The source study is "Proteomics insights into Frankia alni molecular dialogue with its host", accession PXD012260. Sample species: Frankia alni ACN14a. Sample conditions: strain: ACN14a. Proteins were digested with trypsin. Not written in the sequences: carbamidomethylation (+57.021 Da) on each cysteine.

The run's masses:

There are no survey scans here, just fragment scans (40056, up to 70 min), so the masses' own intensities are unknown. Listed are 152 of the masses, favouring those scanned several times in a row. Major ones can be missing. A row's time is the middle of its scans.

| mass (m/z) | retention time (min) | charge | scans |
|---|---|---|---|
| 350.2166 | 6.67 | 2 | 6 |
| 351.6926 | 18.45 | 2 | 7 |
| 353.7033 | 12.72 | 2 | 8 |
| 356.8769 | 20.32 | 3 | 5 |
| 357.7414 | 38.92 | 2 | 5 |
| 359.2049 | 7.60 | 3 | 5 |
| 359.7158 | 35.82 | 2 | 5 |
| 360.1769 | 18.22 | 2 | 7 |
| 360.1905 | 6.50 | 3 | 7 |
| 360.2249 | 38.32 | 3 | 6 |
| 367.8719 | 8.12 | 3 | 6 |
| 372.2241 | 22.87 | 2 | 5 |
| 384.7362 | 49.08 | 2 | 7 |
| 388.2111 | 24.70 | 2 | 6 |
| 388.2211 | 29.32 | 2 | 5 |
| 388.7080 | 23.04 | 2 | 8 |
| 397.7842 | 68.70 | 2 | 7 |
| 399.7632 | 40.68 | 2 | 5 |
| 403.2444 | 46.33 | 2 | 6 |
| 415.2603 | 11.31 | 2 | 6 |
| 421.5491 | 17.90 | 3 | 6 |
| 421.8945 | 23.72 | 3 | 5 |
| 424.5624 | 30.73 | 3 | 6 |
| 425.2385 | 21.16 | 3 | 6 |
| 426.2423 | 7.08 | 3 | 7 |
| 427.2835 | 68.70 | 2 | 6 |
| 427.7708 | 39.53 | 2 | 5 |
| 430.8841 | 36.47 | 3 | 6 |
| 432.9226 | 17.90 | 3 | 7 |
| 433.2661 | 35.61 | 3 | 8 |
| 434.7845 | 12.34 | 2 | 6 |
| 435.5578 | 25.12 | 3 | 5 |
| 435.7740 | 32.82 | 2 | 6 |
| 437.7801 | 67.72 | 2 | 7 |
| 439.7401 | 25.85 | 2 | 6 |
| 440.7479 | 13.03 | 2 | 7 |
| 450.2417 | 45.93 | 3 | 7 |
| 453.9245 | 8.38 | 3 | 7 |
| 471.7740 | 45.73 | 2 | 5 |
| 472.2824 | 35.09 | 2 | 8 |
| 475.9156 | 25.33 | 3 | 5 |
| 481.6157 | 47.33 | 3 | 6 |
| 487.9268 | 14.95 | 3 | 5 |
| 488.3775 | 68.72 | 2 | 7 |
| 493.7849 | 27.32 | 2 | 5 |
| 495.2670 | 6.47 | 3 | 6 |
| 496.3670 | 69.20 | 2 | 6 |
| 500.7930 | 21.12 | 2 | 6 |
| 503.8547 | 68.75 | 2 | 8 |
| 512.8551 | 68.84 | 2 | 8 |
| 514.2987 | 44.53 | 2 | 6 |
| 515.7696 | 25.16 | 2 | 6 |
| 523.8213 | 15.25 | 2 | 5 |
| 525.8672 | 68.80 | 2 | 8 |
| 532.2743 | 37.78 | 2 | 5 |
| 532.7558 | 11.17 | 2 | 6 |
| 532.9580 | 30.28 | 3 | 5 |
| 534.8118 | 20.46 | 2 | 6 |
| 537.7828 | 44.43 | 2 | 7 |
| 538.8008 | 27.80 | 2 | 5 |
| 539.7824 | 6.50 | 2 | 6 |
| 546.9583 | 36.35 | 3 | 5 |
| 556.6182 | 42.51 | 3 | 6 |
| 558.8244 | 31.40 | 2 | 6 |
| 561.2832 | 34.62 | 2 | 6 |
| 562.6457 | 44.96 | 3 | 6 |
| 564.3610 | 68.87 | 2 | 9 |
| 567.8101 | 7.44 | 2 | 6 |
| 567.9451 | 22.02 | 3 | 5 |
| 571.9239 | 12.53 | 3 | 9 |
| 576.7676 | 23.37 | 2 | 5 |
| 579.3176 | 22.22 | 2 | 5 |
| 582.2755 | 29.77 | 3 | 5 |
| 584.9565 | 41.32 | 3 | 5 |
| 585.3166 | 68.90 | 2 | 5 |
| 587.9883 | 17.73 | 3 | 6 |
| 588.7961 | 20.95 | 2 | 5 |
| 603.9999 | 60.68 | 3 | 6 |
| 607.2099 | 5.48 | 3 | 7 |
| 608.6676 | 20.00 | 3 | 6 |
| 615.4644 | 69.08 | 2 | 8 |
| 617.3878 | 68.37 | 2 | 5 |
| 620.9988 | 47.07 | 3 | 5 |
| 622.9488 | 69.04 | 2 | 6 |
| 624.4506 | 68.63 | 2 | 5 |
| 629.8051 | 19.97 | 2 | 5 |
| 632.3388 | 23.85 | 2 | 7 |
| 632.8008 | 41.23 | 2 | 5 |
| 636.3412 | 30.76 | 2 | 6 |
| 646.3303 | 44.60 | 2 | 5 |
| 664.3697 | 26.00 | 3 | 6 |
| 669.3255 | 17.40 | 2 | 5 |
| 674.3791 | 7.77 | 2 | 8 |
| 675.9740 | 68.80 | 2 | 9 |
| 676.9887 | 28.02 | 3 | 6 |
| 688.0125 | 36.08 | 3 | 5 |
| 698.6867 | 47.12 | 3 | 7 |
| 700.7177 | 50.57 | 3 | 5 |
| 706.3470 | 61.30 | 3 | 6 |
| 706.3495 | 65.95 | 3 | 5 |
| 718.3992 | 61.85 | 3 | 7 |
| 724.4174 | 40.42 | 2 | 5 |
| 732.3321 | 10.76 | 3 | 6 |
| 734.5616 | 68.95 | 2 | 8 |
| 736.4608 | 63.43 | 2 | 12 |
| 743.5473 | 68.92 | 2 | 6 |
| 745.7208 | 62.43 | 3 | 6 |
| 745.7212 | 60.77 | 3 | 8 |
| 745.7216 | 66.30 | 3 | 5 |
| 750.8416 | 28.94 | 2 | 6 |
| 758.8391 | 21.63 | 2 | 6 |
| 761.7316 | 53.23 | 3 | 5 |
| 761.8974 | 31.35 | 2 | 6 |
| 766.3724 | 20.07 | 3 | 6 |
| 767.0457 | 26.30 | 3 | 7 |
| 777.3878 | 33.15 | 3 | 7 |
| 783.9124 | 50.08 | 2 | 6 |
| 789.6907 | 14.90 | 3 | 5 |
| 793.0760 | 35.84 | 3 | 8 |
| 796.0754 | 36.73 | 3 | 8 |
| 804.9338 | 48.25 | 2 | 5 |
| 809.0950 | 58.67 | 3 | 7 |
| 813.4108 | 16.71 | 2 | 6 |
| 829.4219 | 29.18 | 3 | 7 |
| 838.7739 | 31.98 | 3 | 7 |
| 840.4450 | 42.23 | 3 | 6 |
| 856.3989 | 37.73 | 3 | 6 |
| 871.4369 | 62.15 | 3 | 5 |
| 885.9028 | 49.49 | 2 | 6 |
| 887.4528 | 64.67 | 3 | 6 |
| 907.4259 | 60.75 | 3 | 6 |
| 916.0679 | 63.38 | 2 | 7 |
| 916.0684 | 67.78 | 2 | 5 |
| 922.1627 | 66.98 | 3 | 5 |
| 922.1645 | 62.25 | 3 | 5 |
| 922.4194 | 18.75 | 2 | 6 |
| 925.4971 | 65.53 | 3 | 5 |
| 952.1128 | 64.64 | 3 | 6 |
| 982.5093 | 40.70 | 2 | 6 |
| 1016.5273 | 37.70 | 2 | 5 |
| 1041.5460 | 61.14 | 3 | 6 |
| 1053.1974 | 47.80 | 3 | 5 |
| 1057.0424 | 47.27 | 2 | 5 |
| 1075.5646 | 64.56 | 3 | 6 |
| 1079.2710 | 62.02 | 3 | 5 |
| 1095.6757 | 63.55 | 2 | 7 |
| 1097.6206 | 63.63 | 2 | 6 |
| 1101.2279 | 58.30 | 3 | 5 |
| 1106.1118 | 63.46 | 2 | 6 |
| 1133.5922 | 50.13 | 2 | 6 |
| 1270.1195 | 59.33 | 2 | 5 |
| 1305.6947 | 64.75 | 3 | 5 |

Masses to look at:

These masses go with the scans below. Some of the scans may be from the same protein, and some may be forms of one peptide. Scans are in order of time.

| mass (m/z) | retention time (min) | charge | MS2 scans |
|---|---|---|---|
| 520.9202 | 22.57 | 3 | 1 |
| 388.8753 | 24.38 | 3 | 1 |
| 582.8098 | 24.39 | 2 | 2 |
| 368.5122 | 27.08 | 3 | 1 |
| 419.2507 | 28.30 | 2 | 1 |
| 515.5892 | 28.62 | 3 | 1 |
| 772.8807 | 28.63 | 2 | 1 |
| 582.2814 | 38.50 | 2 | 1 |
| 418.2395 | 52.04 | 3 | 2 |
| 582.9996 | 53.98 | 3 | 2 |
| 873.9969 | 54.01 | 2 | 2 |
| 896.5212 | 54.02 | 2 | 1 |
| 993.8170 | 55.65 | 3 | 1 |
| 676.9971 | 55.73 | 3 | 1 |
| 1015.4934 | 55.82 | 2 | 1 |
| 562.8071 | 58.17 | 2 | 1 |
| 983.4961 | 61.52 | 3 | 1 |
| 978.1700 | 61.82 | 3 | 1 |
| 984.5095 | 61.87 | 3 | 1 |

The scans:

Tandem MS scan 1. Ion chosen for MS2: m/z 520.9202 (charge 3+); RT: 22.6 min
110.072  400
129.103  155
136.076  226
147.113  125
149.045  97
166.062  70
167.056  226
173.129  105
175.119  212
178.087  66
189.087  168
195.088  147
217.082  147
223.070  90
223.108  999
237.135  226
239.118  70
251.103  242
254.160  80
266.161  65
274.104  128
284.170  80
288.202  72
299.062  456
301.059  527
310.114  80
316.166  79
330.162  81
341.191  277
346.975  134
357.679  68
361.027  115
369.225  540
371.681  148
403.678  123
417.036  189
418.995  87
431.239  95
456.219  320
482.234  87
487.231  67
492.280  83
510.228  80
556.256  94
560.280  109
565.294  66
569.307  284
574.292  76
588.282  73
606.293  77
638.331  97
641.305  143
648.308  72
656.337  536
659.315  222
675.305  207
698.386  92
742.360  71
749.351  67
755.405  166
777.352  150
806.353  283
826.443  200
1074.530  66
Match: SYVHTAM[Oxidation]VSLDGHK
Confidence: 0.99
Fragment ions: H immonium = 110.07 | y1-H2O = 129.10 | Y immonium = 136.08 | y1 = 147.11 | GH internal = 195.09 | a2 = 223.11 | VH internal = 237.14 | b2 = 251.10 | y2-H2O = 266.16 | y2 = 284.17 | DGH internal = 310.11 | b6++ = 330.16 | y3 = 341.19 | b7++ = 403.68 | y4 = 456.22 | b4 = 487.23 | a5 = 560.28 | y5 = 569.31 | b5 = 588.28 | y11++ = 606.29 | y6-H2O = 638.33 | b6-H2O = 641.31 | y6 = 656.34 | b6 = 659.32 | y7 = 755.41 | b7 = 806.35 | y10 = 1074.53

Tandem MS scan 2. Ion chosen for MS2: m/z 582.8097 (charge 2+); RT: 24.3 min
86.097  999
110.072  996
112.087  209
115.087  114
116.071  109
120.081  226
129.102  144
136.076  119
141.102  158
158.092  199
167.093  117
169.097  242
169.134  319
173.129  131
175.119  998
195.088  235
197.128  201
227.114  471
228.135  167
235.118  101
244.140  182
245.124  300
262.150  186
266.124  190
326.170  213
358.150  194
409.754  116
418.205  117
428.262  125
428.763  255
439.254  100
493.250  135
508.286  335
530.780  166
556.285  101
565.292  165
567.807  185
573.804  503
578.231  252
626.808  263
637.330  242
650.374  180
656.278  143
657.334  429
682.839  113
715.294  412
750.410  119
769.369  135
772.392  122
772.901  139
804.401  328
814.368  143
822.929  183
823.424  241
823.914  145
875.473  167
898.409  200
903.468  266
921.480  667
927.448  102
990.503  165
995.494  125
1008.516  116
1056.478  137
Match: SRGNLEFVSR
Confidence: 0.99
Fragment ions: L/I immonium = 86.10 | R-NH3 immonium = 112.09 | F immonium = 120.08 | y1-NH3 = 158.09 | y1 = 175.12 | b2-NH3 = 227.11 | b2 = 244.14 | y2-NH3 = 245.12 | y2 = 262.15 | y4 = 508.29 | y9-NH3++ = 530.78 | prec-H2O++ = 573.80 | y5 = 637.33 | b6 = 657.33 | y6 = 750.41 | b7 = 804.40 | a8 = 875.47 | b8 = 903.47 | y8 = 921.48 | b9 = 990.50
Probably mixed in: GGIAGHPVELVHCNER, charge 3, m/z 582.29; its peaks: b3 = 228.14 | y3 = 418.21 | b6 = 493.25 | y4 = 578.23 | y5 = 715.29 | y6 = 814.37 | y7 = 927.45

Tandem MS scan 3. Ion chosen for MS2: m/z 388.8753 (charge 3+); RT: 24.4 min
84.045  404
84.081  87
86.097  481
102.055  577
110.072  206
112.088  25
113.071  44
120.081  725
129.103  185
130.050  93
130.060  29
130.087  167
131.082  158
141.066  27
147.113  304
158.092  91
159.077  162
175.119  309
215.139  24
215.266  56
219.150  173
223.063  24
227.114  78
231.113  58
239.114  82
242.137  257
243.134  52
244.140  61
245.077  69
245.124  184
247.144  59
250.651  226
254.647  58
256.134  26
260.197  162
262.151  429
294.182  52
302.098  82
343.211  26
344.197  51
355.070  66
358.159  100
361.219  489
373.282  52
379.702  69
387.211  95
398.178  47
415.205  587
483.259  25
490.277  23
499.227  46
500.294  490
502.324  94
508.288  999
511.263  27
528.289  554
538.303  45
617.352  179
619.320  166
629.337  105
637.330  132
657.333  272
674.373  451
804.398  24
The same neutral mass as scan 2, at another charge and at about the same time. Shared peaks include that scan's b2, b6, b7, y1, y2, y4 and y5.
Match: SRGNLEFVSR
Confidence: 0.99
Fragment ions: E-H2O immonium = 84.05 | L/I immonium = 86.10 | E immonium = 102.06 | R-NH3 immonium = 112.09 | F immonium = 120.08 | y1-NH3 = 158.09 | y1 = 175.12 | LE-CO internal = 215.14 | FV-CO internal = 219.15 | b2-NH3 = 227.11 | LE internal = 243.13 | b2 = 244.14 | y2-NH3 = 245.12 | FV internal = 247.14 | y4++ = 254.65 | b5-NH3++ = 256.13 | y2 = 262.15 | y3-H2O = 343.21 | y3-NH3 = 344.20 | y3 = 361.22 | a4 = 387.21 | b4-NH3 = 398.18 | b4 = 415.21 | y4-H2O = 490.28 | a5 = 500.29 | y4 = 508.29 | b5-NH3 = 511.26 | b5 = 528.29 | y5-H2O = 619.32 | a6 = 629.34 | y5 = 637.33 | b6 = 657.33 | b7 = 804.40
Probably mixed in: TGDELLK, charge 2, m/z 388.21; its peaks: y1 = 147.11 | b2 = 159.08 | y2 = 260.20 | y3 = 373.28 | y4 = 502.32 | y5 = 617.35 | y6 = 674.37

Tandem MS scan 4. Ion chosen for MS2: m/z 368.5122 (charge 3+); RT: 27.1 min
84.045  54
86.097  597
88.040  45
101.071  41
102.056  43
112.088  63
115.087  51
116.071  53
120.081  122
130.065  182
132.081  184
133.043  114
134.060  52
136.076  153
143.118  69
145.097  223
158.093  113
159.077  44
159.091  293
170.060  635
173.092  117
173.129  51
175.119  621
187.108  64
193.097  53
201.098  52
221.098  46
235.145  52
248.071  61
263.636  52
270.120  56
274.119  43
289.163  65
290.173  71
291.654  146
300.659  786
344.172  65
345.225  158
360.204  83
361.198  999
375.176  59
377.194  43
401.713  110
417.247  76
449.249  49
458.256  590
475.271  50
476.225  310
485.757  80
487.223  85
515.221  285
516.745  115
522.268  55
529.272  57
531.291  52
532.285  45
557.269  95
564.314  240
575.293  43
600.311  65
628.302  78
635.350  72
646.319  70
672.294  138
Match: ADRDGLDWR
Confidence: 0.99
Fragment ions: L/I immonium = 86.10 | D immonium = 88.04 | R-NH3 immonium = 112.09 | y1-NH3 = 158.09 | a2 = 159.08 | W immonium = 159.09 | y1 = 175.12 | y2-NH3 = 344.17 | y2 = 361.20 | y3 = 476.23 | a5 = 487.22 | b5 = 515.22 | y8++ = 516.75 | a6 = 600.31 | b6 = 628.30

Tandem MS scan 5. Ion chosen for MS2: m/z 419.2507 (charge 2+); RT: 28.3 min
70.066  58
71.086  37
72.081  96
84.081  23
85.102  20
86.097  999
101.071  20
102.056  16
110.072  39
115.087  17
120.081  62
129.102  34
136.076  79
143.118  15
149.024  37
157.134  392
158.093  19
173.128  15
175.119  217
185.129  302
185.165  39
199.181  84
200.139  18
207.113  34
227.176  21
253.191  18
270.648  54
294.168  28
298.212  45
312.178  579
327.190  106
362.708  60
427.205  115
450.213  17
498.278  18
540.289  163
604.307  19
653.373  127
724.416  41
Match: LALLDHR
Confidence: 0.99
Fragment ions: L/I immonium = 86.10 | H immonium = 110.07 | a2 = 157.13 | y1-NH3 = 158.09 | y1 = 175.12 | b2 = 185.13 | LL-CO internal = 199.18 | LL internal = 227.18 | y4++ = 270.65 | y2-H2O = 294.17 | b3 = 298.21 | y2 = 312.18 | y5++ = 327.19 | y6++ = 362.71 | y3 = 427.21 | y4 = 540.29 | y5 = 653.37 | y6 = 724.42

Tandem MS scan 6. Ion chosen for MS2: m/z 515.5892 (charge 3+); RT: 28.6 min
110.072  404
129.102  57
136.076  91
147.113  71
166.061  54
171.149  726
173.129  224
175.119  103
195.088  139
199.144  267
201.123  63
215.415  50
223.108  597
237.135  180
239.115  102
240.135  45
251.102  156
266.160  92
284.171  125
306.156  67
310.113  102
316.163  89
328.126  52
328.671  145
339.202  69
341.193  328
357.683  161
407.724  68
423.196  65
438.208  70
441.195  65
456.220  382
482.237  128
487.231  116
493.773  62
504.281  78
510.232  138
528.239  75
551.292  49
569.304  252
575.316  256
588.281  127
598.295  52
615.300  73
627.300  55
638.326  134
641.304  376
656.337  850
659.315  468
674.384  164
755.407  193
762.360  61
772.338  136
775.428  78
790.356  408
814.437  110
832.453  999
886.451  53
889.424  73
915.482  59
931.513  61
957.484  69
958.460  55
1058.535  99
Compared with scan 1, this peptide measures about 15.99 Da lighter. Recurring here: that scan's b6, y1, y2, y3, y4, y5, y6 and y7. Shifted by that mass, divided by the ion's charge: scan 1's b7 to 790.36, y10 to 1058.54, y11++ to 598.30.
Match: SYVHTAMVSLDGHK
Confidence: 0.99
Fragment ions: H immonium = 110.07 | y1-H2O = 129.10 | Y immonium = 136.08 | y1 = 147.11 | SL-CO internal = 173.13 | GH internal = 195.09 | SL internal = 201.12 | a2 = 223.11 | VH internal = 237.14 | HT internal = 239.12 | b2 = 251.10 | y2-H2O = 266.16 | y2 = 284.17 | DGH internal = 310.11 | y6++ = 328.67 | y3 = 341.19 | LDGH internal = 423.20 | y4-H2O = 438.21 | y4 = 456.22 | b4 = 487.23 | y5-H2O = 551.29 | y5 = 569.30 | b5 = 588.28 | y11++ = 598.30 | y6-H2O = 638.33 | b6-H2O = 641.30 | y6 = 656.34 | b6 = 659.32 | y7 = 755.41 | a7 = 762.36 | b7-H2O = 772.34 | b7 = 790.36 | y8 = 886.45 | b8 = 889.42 | y9 = 957.48 | y10 = 1058.54

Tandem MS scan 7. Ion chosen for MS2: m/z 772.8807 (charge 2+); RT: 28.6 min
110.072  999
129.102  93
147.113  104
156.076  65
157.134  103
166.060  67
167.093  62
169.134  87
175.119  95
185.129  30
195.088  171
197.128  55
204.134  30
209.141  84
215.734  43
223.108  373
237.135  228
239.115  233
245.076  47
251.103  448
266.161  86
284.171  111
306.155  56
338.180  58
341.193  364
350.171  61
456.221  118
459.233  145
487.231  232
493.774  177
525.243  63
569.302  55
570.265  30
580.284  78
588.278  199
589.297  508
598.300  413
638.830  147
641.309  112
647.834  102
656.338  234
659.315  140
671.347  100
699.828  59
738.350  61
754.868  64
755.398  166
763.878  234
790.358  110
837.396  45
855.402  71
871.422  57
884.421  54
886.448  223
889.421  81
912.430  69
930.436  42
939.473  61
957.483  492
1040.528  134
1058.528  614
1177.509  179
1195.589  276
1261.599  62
Same neutral mass as scan 6, in a different charge state and at about the same time. Shared peaks include that scan's y4, y5, y6, y7, y8, y9, y10 and y11++.
Match: SYVHTAMVSLDGHK
Confidence: 0.99
Fragment ions: H immonium = 110.07 | y1-H2O = 129.10 | y1 = 147.11 | GH-CO internal = 167.09 | GH internal = 195.09 | VH-CO internal = 209.14 | a2 = 223.11 | VH internal = 237.14 | HT internal = 239.12 | b2 = 251.10 | y2-H2O = 266.16 | y2 = 284.17 | VHT internal = 338.18 | y3 = 341.19 | b3 = 350.17 | y4 = 456.22 | a4 = 459.23 | b4 = 487.23 | y5 = 569.30 | b5-H2O = 570.27 | b5 = 588.28 | y11-H2O++ = 589.30 | y11++ = 598.30 | y12-H2O++ = 638.83 | b6-H2O = 641.31 | y12++ = 647.83 | y6 = 656.34 | b6 = 659.32 | b13++ = 699.83 | y7 = 755.40 | prec-H2O++ = 763.88 | b7 = 790.36 | b8-H2O = 871.42 | y8 = 886.45 | b8 = 889.42 | y9-H2O = 939.47 | y9 = 957.48 | y10-H2O = 1040.53 | y10 = 1058.53 | y11 = 1195.59 | b12 = 1261.60

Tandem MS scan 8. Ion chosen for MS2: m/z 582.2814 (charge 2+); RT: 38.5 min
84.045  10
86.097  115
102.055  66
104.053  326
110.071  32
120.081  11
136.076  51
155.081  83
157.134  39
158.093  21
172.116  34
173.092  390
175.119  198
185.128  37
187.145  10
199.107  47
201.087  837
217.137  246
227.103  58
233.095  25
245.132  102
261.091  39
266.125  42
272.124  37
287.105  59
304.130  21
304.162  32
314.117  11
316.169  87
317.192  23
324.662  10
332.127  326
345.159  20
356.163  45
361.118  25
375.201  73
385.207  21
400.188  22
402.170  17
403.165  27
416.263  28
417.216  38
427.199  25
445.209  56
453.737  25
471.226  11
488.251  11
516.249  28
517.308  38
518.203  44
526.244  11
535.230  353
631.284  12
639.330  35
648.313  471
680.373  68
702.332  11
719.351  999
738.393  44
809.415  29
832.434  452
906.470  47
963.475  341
Match: AEMLAICAER
Confidence: 0.99
Fragment ions: E-H2O immonium = 84.05 | L/I immonium = 86.10 | E immonium = 102.06 | M immonium = 104.05 | LA-CO internal = 157.13 | y1-NH3 = 158.09 | a2 = 173.09 | y1 = 175.12 | LA internal = 185.13 | b2 = 201.09 | ML-CO internal = 217.14 | EM-CO internal = 233.10 | ML internal = 245.13 | EM internal = 261.09 | a3 = 304.13 | y2 = 304.16 | b3-H2O = 314.12 | MLA internal = 316.17 | y5++ = 324.66 | b3 = 332.13 | AIC internal = 345.16 | CAE internal = 361.12 | y3 = 375.20 | a4 = 417.22 | b4-H2O = 427.20 | b4 = 445.21 | a5 = 488.25 | b5 = 516.25 | y4-NH3 = 518.20 | y4 = 535.23 | y5-NH3 = 631.28 | y5 = 648.31 | y6 = 719.35 | y7 = 832.43 | y8 = 963.48
Probably mixed in: GAHPYLVTPEYTVAAR, charge 3, m/z 582.30; its peaks: b3 = 266.13 | y3 = 317.19 | y4 = 416.26 | y5 = 517.31 | b5 = 526.24 | b6 = 639.33 | y6 = 680.37 | b7 = 738.39 | y7 = 809.42 | y8 = 906.47

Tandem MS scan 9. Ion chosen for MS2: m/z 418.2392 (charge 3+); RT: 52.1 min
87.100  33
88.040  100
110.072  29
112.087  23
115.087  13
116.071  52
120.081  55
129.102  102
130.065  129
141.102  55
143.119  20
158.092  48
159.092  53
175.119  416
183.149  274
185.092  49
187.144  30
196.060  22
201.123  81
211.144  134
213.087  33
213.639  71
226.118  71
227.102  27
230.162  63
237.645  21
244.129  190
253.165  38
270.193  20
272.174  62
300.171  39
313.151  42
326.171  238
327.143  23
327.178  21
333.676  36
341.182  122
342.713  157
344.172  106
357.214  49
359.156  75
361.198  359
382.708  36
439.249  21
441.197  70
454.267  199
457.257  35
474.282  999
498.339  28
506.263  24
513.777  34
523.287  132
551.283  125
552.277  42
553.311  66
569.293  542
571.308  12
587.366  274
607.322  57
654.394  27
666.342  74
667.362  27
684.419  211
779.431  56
Match: KDPLDPLLWR
Confidence: 0.99
Fragment ions: D immonium = 88.04 | R-NH3 immonium = 112.09 | y1-NH3 = 158.09 | W immonium = 159.09 | y1 = 175.12 | PL-CO internal = 183.15 | DP-CO internal = 185.09 | PL internal = 211.14 | DP internal = 213.09 | b2-H2O = 226.12 | b2-NH3 = 227.10 | y3++ = 237.65 | b2 = 244.13 | LW-CO internal = 272.17 | LW internal = 300.17 | DPL internal = 326.17 | b6++ = 333.68 | b3 = 341.18 | y5++ = 342.71 | y2-NH3 = 344.17 | y2 = 361.20 | DPLD internal = 441.20 | b4 = 454.27 | y3-NH3 = 457.26 | y3 = 474.28 | b5-H2O = 551.28 | b5 = 569.29 | y4 = 587.37 | b6 = 666.34 | y5 = 684.42 | b7 = 779.43

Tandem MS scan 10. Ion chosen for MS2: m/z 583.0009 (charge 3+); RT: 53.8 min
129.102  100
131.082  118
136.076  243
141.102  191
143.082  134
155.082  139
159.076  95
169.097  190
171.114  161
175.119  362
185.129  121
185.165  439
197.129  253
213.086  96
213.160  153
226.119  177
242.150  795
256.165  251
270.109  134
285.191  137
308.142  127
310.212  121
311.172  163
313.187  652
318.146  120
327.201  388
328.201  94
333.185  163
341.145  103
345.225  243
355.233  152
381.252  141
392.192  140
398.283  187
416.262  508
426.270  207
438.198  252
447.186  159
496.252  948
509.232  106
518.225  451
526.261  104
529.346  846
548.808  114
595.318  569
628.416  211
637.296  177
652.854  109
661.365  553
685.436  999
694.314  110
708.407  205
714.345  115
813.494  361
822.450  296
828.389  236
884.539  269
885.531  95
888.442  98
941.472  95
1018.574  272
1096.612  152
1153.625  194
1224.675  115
Match: AAVALPAGPDAQGVLAAVR
Confidence: 0.99
Fragment ions: PA-CO internal = 141.10 | b2 = 143.08 | GP internal = 155.08 | PA internal = 169.10 | AV internal = 171.11 | y1 = 175.12 | AL internal = 185.13 | VL-CO internal = 185.17 | PD internal = 213.09 | VL internal = 213.16 | PAG internal = 226.12 | b3 = 242.15 | LAA internal = 256.17 | GPD internal = 270.11 | a4 = 285.19 | b4 = 313.19 | y3-NH3 = 328.20 | AGPD internal = 341.15 | y3 = 345.23 | AVAL internal = 355.23 | VALP internal = 381.25 | y4 = 416.26 | b5 = 426.27 | PAGPD internal = 438.20 | PAGPDA internal = 509.23 | y5 = 529.35 | y11++ = 548.81 | y6 = 628.42 | y14-NH3++ = 652.85 | y14++ = 661.37 | y7 = 685.44 | y8 = 813.49 | y9 = 884.54 | y11 = 1096.61 | y12 = 1153.63 | y13 = 1224.68

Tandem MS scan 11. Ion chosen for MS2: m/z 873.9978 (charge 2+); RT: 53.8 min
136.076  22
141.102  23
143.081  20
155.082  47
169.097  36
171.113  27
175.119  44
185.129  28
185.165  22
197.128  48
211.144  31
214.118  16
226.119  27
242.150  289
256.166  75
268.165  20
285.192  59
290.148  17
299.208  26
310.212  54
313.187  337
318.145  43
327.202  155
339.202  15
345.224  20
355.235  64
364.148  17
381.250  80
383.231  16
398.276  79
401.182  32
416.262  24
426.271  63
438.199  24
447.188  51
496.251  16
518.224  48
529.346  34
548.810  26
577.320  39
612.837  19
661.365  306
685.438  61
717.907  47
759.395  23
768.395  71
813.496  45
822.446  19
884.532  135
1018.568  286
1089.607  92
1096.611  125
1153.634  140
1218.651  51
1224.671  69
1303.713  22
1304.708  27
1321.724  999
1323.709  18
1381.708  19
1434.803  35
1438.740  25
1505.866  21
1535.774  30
Same neutral mass as scan 10, in a different charge state and at about the same time. The peaks in common include scan 10's y7, y8, y9, y11, y11++, y12, y13 and y14++.
Match: AAVALPAGPDAQGVLAAVR
Confidence: 0.99
Fragment ions: PA-CO internal = 141.10 | b2 = 143.08 | GP internal = 155.08 | PA internal = 169.10 | AV internal = 171.11 | y1 = 175.12 | AL internal = 185.13 | LP internal = 211.14 | PAG internal = 226.12 | b3 = 242.15 | LAA internal = 256.17 | a4 = 285.19 | b4 = 313.19 | LPAG internal = 339.20 | y3 = 345.22 | AVAL internal = 355.24 | VALP internal = 381.25 | a5 = 398.28 | y4 = 416.26 | b5 = 426.27 | PAGPD internal = 438.20 | y5 = 529.35 | y11++ = 548.81 | y12++ = 577.32 | y13++ = 612.84 | y14++ = 661.37 | y7 = 685.44 | y15++ = 717.91 | y8 = 813.50 | y9 = 884.53 | y11 = 1096.61 | y12 = 1153.63 | b14 = 1218.65 | y13 = 1224.67 | y14-H2O = 1303.71 | y14-NH3 = 1304.71 | y14 = 1321.72 | y15 = 1434.80

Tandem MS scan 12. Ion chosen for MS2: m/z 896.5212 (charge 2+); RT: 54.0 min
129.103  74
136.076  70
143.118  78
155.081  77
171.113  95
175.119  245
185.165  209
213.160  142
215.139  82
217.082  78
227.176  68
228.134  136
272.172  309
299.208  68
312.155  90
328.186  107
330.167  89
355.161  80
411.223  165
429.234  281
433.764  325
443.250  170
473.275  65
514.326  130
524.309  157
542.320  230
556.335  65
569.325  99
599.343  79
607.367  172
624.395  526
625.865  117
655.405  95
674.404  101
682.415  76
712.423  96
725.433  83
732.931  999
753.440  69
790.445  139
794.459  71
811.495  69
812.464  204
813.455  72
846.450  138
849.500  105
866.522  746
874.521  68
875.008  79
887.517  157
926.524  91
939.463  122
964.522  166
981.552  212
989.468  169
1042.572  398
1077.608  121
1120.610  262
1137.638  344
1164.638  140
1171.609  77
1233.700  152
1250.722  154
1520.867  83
Match: LVDTLLGVDLEPVRPR
Confidence: 0.99
Fragment ions: LG-CO internal = 143.12 | LG internal = 171.11 | y1 = 175.12 | a2 = 185.17 | b2 = 213.16 | TL internal = 215.14 | DT internal = 217.08 | LL internal = 227.18 | y2 = 272.17 | DTL-H2O internal = 312.16 | b3 = 328.19 | DTL internal = 330.17 | b4-H2O = 411.22 | b4 = 429.23 | DTLL internal = 443.25 | a5 = 514.33 | b5-H2O = 524.31 | b5 = 542.32 | y10++ = 569.33 | y5-NH3 = 607.37 | y5 = 624.40 | y11++ = 625.87 | b6 = 655.41 | b7 = 712.42 | y13++ = 732.93 | y6 = 753.44 | y14++ = 790.45 | b8 = 811.50 | y7-NH3 = 849.50 | y7 = 866.52 | prec-H2O++ = 887.52 | b9 = 926.52 | y8-NH3 = 964.52 | y8 = 981.55 | y10-NH3 = 1120.61 | y10 = 1137.64 | y11-NH3 = 1233.70 | y11 = 1250.72 | b14 = 1520.87

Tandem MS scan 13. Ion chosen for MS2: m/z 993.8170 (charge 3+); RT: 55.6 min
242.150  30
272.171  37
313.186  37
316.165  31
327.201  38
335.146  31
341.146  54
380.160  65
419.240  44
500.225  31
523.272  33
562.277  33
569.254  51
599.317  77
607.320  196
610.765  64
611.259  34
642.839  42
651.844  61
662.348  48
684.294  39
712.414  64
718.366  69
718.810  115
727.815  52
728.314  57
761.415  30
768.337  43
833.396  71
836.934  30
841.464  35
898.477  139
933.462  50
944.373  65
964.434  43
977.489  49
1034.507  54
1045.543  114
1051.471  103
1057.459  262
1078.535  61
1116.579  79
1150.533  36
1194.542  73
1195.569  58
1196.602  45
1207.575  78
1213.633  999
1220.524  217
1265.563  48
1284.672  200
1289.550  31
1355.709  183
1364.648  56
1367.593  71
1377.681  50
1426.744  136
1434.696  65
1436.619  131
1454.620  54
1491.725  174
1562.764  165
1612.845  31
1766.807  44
Match: GAAYHVDDDLYFSVAAAPAFGEISHLSR
Confidence: 0.99
Fragment ions: VAA internal = 242.15 | VAAA internal = 313.19 | PAF internal = 316.17 | b5 = 500.23 | y9++ = 523.27 | y11++ = 607.32 | b11++ = 610.77 | y12++ = 642.84 | b12++ = 684.29 | y6 = 712.41 | b13-H2O++ = 718.81 | b13++ = 727.82 | b13++ M+1 = 728.31 | b14-H2O++ = 768.34 | y8 = 898.48 | b9 = 944.37 | y9 = 1045.54 | b10 = 1057.46 | y10 = 1116.58 | y11-NH3 = 1196.60 | y11 = 1213.63 | b11 = 1220.52 | y12 = 1284.67 | y13 = 1355.71 | b12 = 1367.59 | y14 = 1426.74 | b13-H2O = 1436.62 | b13 = 1454.62 | y16 = 1612.85 | b17 = 1766.81

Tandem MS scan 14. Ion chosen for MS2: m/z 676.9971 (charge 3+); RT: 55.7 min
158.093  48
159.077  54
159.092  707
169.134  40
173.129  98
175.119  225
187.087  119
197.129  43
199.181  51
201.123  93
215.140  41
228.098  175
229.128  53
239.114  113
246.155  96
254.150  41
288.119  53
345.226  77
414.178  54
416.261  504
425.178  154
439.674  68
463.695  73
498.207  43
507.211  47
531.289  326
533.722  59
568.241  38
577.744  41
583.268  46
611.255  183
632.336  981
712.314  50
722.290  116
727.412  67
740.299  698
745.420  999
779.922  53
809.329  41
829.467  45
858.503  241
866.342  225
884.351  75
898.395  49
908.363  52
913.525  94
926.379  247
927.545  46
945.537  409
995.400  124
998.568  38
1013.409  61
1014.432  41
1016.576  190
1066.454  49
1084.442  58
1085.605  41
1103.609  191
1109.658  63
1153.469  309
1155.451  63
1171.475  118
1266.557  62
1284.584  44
Match: HTADWEWSASLLTDAVAR
Confidence: 0.99
Fragment ions: y1-NH3 = 158.09 | SA internal = 159.08 | W immonium = 159.09 | SL-CO internal = 173.13 | y1 = 175.12 | LT-H2O internal = 197.13 | SL internal = 201.12 | LT internal = 215.14 | y2-NH3 = 229.13 | b2 = 239.11 | y2 = 246.16 | TAD internal = 288.12 | y3 = 345.23 | y4 = 416.26 | b4 = 425.18 | b7++ = 463.70 | b8-H2O++ = 498.21 | b8++ = 507.21 | y5 = 531.29 | b9-H2O++ = 533.72 | b5 = 611.26 | y6 = 632.34 | b6-H2O = 722.29 | y7-H2O = 727.41 | b6 = 740.30 | y7 = 745.42 | y8 = 858.50 | b7-H2O = 908.36 | b7 = 926.38 | y9 = 945.54 | b8-H2O = 995.40 | y10-H2O = 998.57 | b8 = 1013.41 | y10 = 1016.58 | b9 = 1084.44 | y11-H2O = 1085.61 | y11 = 1103.61 | b10-H2O = 1153.47 | b10 = 1171.48 | b11-H2O = 1266.56

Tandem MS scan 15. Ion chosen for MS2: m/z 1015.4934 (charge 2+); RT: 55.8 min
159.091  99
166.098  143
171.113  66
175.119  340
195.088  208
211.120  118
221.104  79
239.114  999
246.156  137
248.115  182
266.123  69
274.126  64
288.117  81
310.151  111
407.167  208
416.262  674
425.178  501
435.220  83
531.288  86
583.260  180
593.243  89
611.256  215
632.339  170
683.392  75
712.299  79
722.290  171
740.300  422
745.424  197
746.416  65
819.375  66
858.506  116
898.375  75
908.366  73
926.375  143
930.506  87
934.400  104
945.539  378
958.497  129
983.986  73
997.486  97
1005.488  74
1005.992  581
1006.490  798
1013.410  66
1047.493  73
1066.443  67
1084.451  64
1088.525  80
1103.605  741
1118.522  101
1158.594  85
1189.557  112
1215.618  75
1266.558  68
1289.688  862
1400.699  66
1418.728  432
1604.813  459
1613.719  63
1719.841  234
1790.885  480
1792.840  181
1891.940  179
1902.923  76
Match: HTADWEWSASLLTDAVAR as its M+1 isotope
Confidence: 0.99
Fragment ions: W immonium = 159.09 | AV internal = 171.11 | y1 = 175.12 | a2 = 211.12 | b2-H2O = 221.10 | b2 = 239.11 | y2 = 246.16 | TAD internal = 288.12 | b3 = 310.15 | b4-H2O = 407.17 | y4 = 416.26 | b4 = 425.18 | y5 = 531.29 | a5 = 583.26 | b5-H2O = 593.24 | b5 = 611.26 | y6 = 632.34 | b6-H2O = 722.29 | b6 = 740.30 | y7 = 745.42 | y8 = 858.51 | b7-H2O = 908.37 | b7 = 926.38 | y9 = 945.54 | prec-H2O++ = 1005.99 | prec-NH3++ = 1006.49 | b8 = 1013.41 | b9-H2O = 1066.44 | b9 = 1084.45 | y11 = 1103.61 | b11-H2O = 1266.56 | y12 = 1289.69 | y13 = 1418.73 | y14 = 1604.81 | b14 = 1613.72 | y15 = 1719.84 | y16 = 1790.89 | y17 = 1891.94

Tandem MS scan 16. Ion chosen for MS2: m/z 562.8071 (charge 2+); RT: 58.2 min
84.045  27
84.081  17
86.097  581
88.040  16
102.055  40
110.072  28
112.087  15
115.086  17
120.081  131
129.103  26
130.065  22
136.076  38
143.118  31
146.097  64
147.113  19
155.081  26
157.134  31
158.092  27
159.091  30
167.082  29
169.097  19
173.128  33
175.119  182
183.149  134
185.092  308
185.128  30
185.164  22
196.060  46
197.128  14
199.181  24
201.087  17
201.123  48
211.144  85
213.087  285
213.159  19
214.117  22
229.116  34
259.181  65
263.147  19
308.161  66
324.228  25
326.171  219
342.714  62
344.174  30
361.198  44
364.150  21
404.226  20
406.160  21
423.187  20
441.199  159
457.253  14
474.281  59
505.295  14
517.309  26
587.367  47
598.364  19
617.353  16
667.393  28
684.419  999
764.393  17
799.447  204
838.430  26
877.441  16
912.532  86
Compared with scan 9, this peptide measures about 128.10 Da lighter. Recurring here: that scan's y1, y2, y3, y4, y5 and y5++. Moved by the same mass: scan 9's b3 to 213.09 (b2 here), b4 to 326.17 (b3 here), b5 to 441.20 (b4 here).
Match: DPLDPLLWR
Confidence: 0.99
Fragment ions: L/I immonium = 86.10 | a1 = 88.04 | R-NH3 immonium = 112.09 | y1-NH3 = 158.09 | W immonium = 159.09 | y1 = 175.12 | PL-CO internal = 183.15 | a2 = 185.09 | LD-CO internal = 201.12 | PL internal = 211.14 | b2 = 213.09 | LD internal = 229.12 | b3-H2O = 308.16 | PLL internal = 324.23 | b3 = 326.17 | y5++ = 342.71 | y2-NH3 = 344.17 | y2 = 361.20 | b4-H2O = 423.19 | b4 = 441.20 | y3-NH3 = 457.25 | y3 = 474.28 | y8++ = 505.30 | y4 = 587.37 | y5-NH3 = 667.39 | y5 = 684.42 | y6 = 799.45 | y7 = 912.53

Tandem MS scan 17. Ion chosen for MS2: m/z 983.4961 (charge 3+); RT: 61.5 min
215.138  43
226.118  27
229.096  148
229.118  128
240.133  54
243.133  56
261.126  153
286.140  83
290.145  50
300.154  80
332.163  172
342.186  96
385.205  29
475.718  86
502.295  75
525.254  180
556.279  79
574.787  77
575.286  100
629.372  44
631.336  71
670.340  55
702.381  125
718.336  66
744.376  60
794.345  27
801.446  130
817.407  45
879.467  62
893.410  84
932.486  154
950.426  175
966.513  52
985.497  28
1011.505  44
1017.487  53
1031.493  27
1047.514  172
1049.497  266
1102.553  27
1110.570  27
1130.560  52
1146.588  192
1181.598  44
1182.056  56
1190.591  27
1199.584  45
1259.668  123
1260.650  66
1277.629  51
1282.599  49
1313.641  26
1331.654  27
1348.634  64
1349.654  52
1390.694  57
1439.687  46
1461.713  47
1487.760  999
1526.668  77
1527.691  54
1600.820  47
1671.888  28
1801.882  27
Match: M[Oxidation]LAPDSYVGVVEAIPMIVDMVAELVDR
Confidence: 0.99
Fragment ions: EL-CO internal = 215.14 | VE internal = 229.12 | EL internal = 243.13 | b2 = 261.13 | y2 = 290.15 | VEA internal = 300.15 | b3 = 332.16 | IPM internal = 342.19 | GVVE internal = 385.21 | y4 = 502.30 | PMIVD internal = 556.28 | y5 = 631.34 | y6 = 702.38 | y13++ = 744.38 | b7 = 794.35 | y7 = 801.45 | b8 = 893.41 | y8 = 932.49 | b9 = 950.43 | b10-CH4SO = 985.50 | b10-H2O = 1031.49 | y9 = 1047.51 | b10 = 1049.50 | b11-H2O = 1130.56 | y10 = 1146.59 | y11 = 1259.67 | y23++ = 1260.65 | b12 = 1277.63 | b13 = 1348.63 | y12 = 1390.69 | b14 = 1461.71 | y13 = 1487.76 | y14 = 1600.82 | y15 = 1671.89

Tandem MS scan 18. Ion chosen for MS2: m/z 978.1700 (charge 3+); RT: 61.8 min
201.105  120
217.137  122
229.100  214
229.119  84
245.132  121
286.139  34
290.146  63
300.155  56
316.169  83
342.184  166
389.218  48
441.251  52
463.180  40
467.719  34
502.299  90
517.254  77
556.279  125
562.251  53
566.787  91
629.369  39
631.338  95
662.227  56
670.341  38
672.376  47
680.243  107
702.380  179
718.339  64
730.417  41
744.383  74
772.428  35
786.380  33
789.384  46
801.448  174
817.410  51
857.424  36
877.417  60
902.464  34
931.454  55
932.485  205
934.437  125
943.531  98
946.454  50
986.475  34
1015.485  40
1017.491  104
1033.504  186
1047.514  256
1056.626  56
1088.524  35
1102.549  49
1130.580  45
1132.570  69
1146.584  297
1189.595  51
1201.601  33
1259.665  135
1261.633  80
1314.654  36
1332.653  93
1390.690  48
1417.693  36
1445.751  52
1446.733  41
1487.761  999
Compared with scan 17, this peptide measures about 15.98 Da lighter. Recurring here: scan 17's y6, y7, y8, y9, y10, y11, y13 and y13++. Shifted by that mass: scan 17's b8 to 877.42, b9 to 934.44, b10 to 1033.50, b13 to 1332.65, b14 to 1445.75.
Match: MLAPDSYVGVVEAIPMIVDMVAELVDR
Confidence: 0.99
Fragment ions: PM-CO internal = 201.11 | a2 = 217.14 | PM internal = 229.10 | VE internal = 229.12 | b2 = 245.13 | y2 = 290.15 | VEA internal = 300.16 | b3 = 316.17 | IPM internal = 342.18 | y3 = 389.22 | PMIV internal = 441.25 | PDSY internal = 463.18 | y4 = 502.30 | PMIVD internal = 556.28 | PDSYV internal = 562.25 | y5 = 631.34 | y6 = 702.38 | y13++ = 744.38 | y7 = 801.45 | b8 = 877.42 | y8 = 932.49 | b9 = 934.44 | b10-H2O = 1015.49 | b10 = 1033.50 | y9 = 1047.51 | b11 = 1132.57 | y10 = 1146.58 | y11 = 1259.67 | b13-H2O = 1314.65 | b13 = 1332.65 | b14 = 1445.75 | y13 = 1487.76

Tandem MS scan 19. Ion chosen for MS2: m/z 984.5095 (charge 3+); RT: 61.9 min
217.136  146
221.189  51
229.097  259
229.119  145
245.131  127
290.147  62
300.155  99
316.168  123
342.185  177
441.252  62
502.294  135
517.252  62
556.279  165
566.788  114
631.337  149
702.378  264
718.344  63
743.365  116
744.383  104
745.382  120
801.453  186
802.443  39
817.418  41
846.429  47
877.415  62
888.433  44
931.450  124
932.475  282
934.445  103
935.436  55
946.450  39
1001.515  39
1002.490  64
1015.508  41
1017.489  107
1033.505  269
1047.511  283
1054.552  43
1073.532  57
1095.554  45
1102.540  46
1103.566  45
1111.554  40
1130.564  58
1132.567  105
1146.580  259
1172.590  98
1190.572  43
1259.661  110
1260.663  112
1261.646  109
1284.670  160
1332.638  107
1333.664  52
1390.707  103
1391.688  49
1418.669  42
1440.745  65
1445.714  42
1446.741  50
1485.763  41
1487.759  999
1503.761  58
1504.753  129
Match: MLAPDSYVGVVEAIPM[Oxidation]IVDMVAELVDR as its M+3 isotope
Confidence: 0.85
Fragment ions: a2 = 217.14 | VE internal = 229.12 | b2 = 245.13 | y2 = 290.15 | VEA internal = 300.16 | b3 = 316.17 | y4 = 502.29 | y5 = 631.34 | y6 = 702.38 | y13-H2O++ = 743.37 | y7 = 801.45 | b8 = 877.42 | y8 = 932.48 | b9 = 934.45 | b10-H2O = 1015.51 | b10 = 1033.51 | y9 = 1047.51 | b11 = 1132.57 | y10 = 1146.58 | y11 = 1259.66 | y11 M+1 = 1260.66 | b13 = 1332.64 | b14 = 1445.71 | y13-H2O = 1485.76 | y13 = 1503.76 | y13 M+1 = 1504.75

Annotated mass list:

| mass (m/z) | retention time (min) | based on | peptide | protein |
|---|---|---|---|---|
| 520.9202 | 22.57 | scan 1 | SYVHTAM[Oxidation]VSLDGHK | mshC |
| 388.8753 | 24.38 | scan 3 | SRGNLEFVSR | mshC |
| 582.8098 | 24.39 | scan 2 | SRGNLEFVSR | mshC |
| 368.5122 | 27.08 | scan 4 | ADRDGLDWR | mshC |
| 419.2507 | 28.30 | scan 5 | LALLDHR | mshC |
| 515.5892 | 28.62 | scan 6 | SYVHTAMVSLDGHK | mshC |
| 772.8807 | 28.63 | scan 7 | SYVHTAMVSLDGHK | mshC |
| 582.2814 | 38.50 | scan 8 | AEMLAICAER | mshC |
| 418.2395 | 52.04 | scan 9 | KDPLDPLLWR | mshC |
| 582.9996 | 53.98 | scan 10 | AAVALPAGPDAQGVLAAVR | mshC |
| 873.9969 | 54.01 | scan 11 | AAVALPAGPDAQGVLAAVR | mshC |
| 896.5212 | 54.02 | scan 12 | LVDTLLGVDLEPVRPR | mshC |
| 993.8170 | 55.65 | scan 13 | GAAYHVDDDLYFSVAAAPAFGEISHLSR | mshC |
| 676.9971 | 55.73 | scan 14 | HTADWEWSASLLTDAVAR | mshC |
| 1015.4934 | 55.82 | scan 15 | HTADWEWSASLLTDAVAR as its M+1 isotope | mshC |
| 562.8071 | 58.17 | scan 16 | DPLDPLLWR | mshC |
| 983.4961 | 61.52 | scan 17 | M[Oxidation]LAPDSYVGVVEAIPMIVDMVAELVDR | mshC |
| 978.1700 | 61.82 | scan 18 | MLAPDSYVGVVEAIPMIVDMVAELVDR | mshC |
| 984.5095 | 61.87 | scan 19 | MLAPDSYVGVVEAIPM[Oxidation]IVDMVAELVDR as its M+3 isotope | mshC |

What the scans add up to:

- Scans 1, 2, 3, 4, 5, 6, 7, 8, 9, 10, 11, 12, 13, 14, 15, 16, 17, 18 and 19: 12 peptides of L-cysteine:1D-myo-inositol 2-amino-2-deoxy-alpha-D-glucopyranoside ligase (mshC, Q0RLV2). These scans cover residues 65-73, 92-156, 166-175, 244-257, 261-270, 283-307, 313-331 and 396-411 of its 413 residues.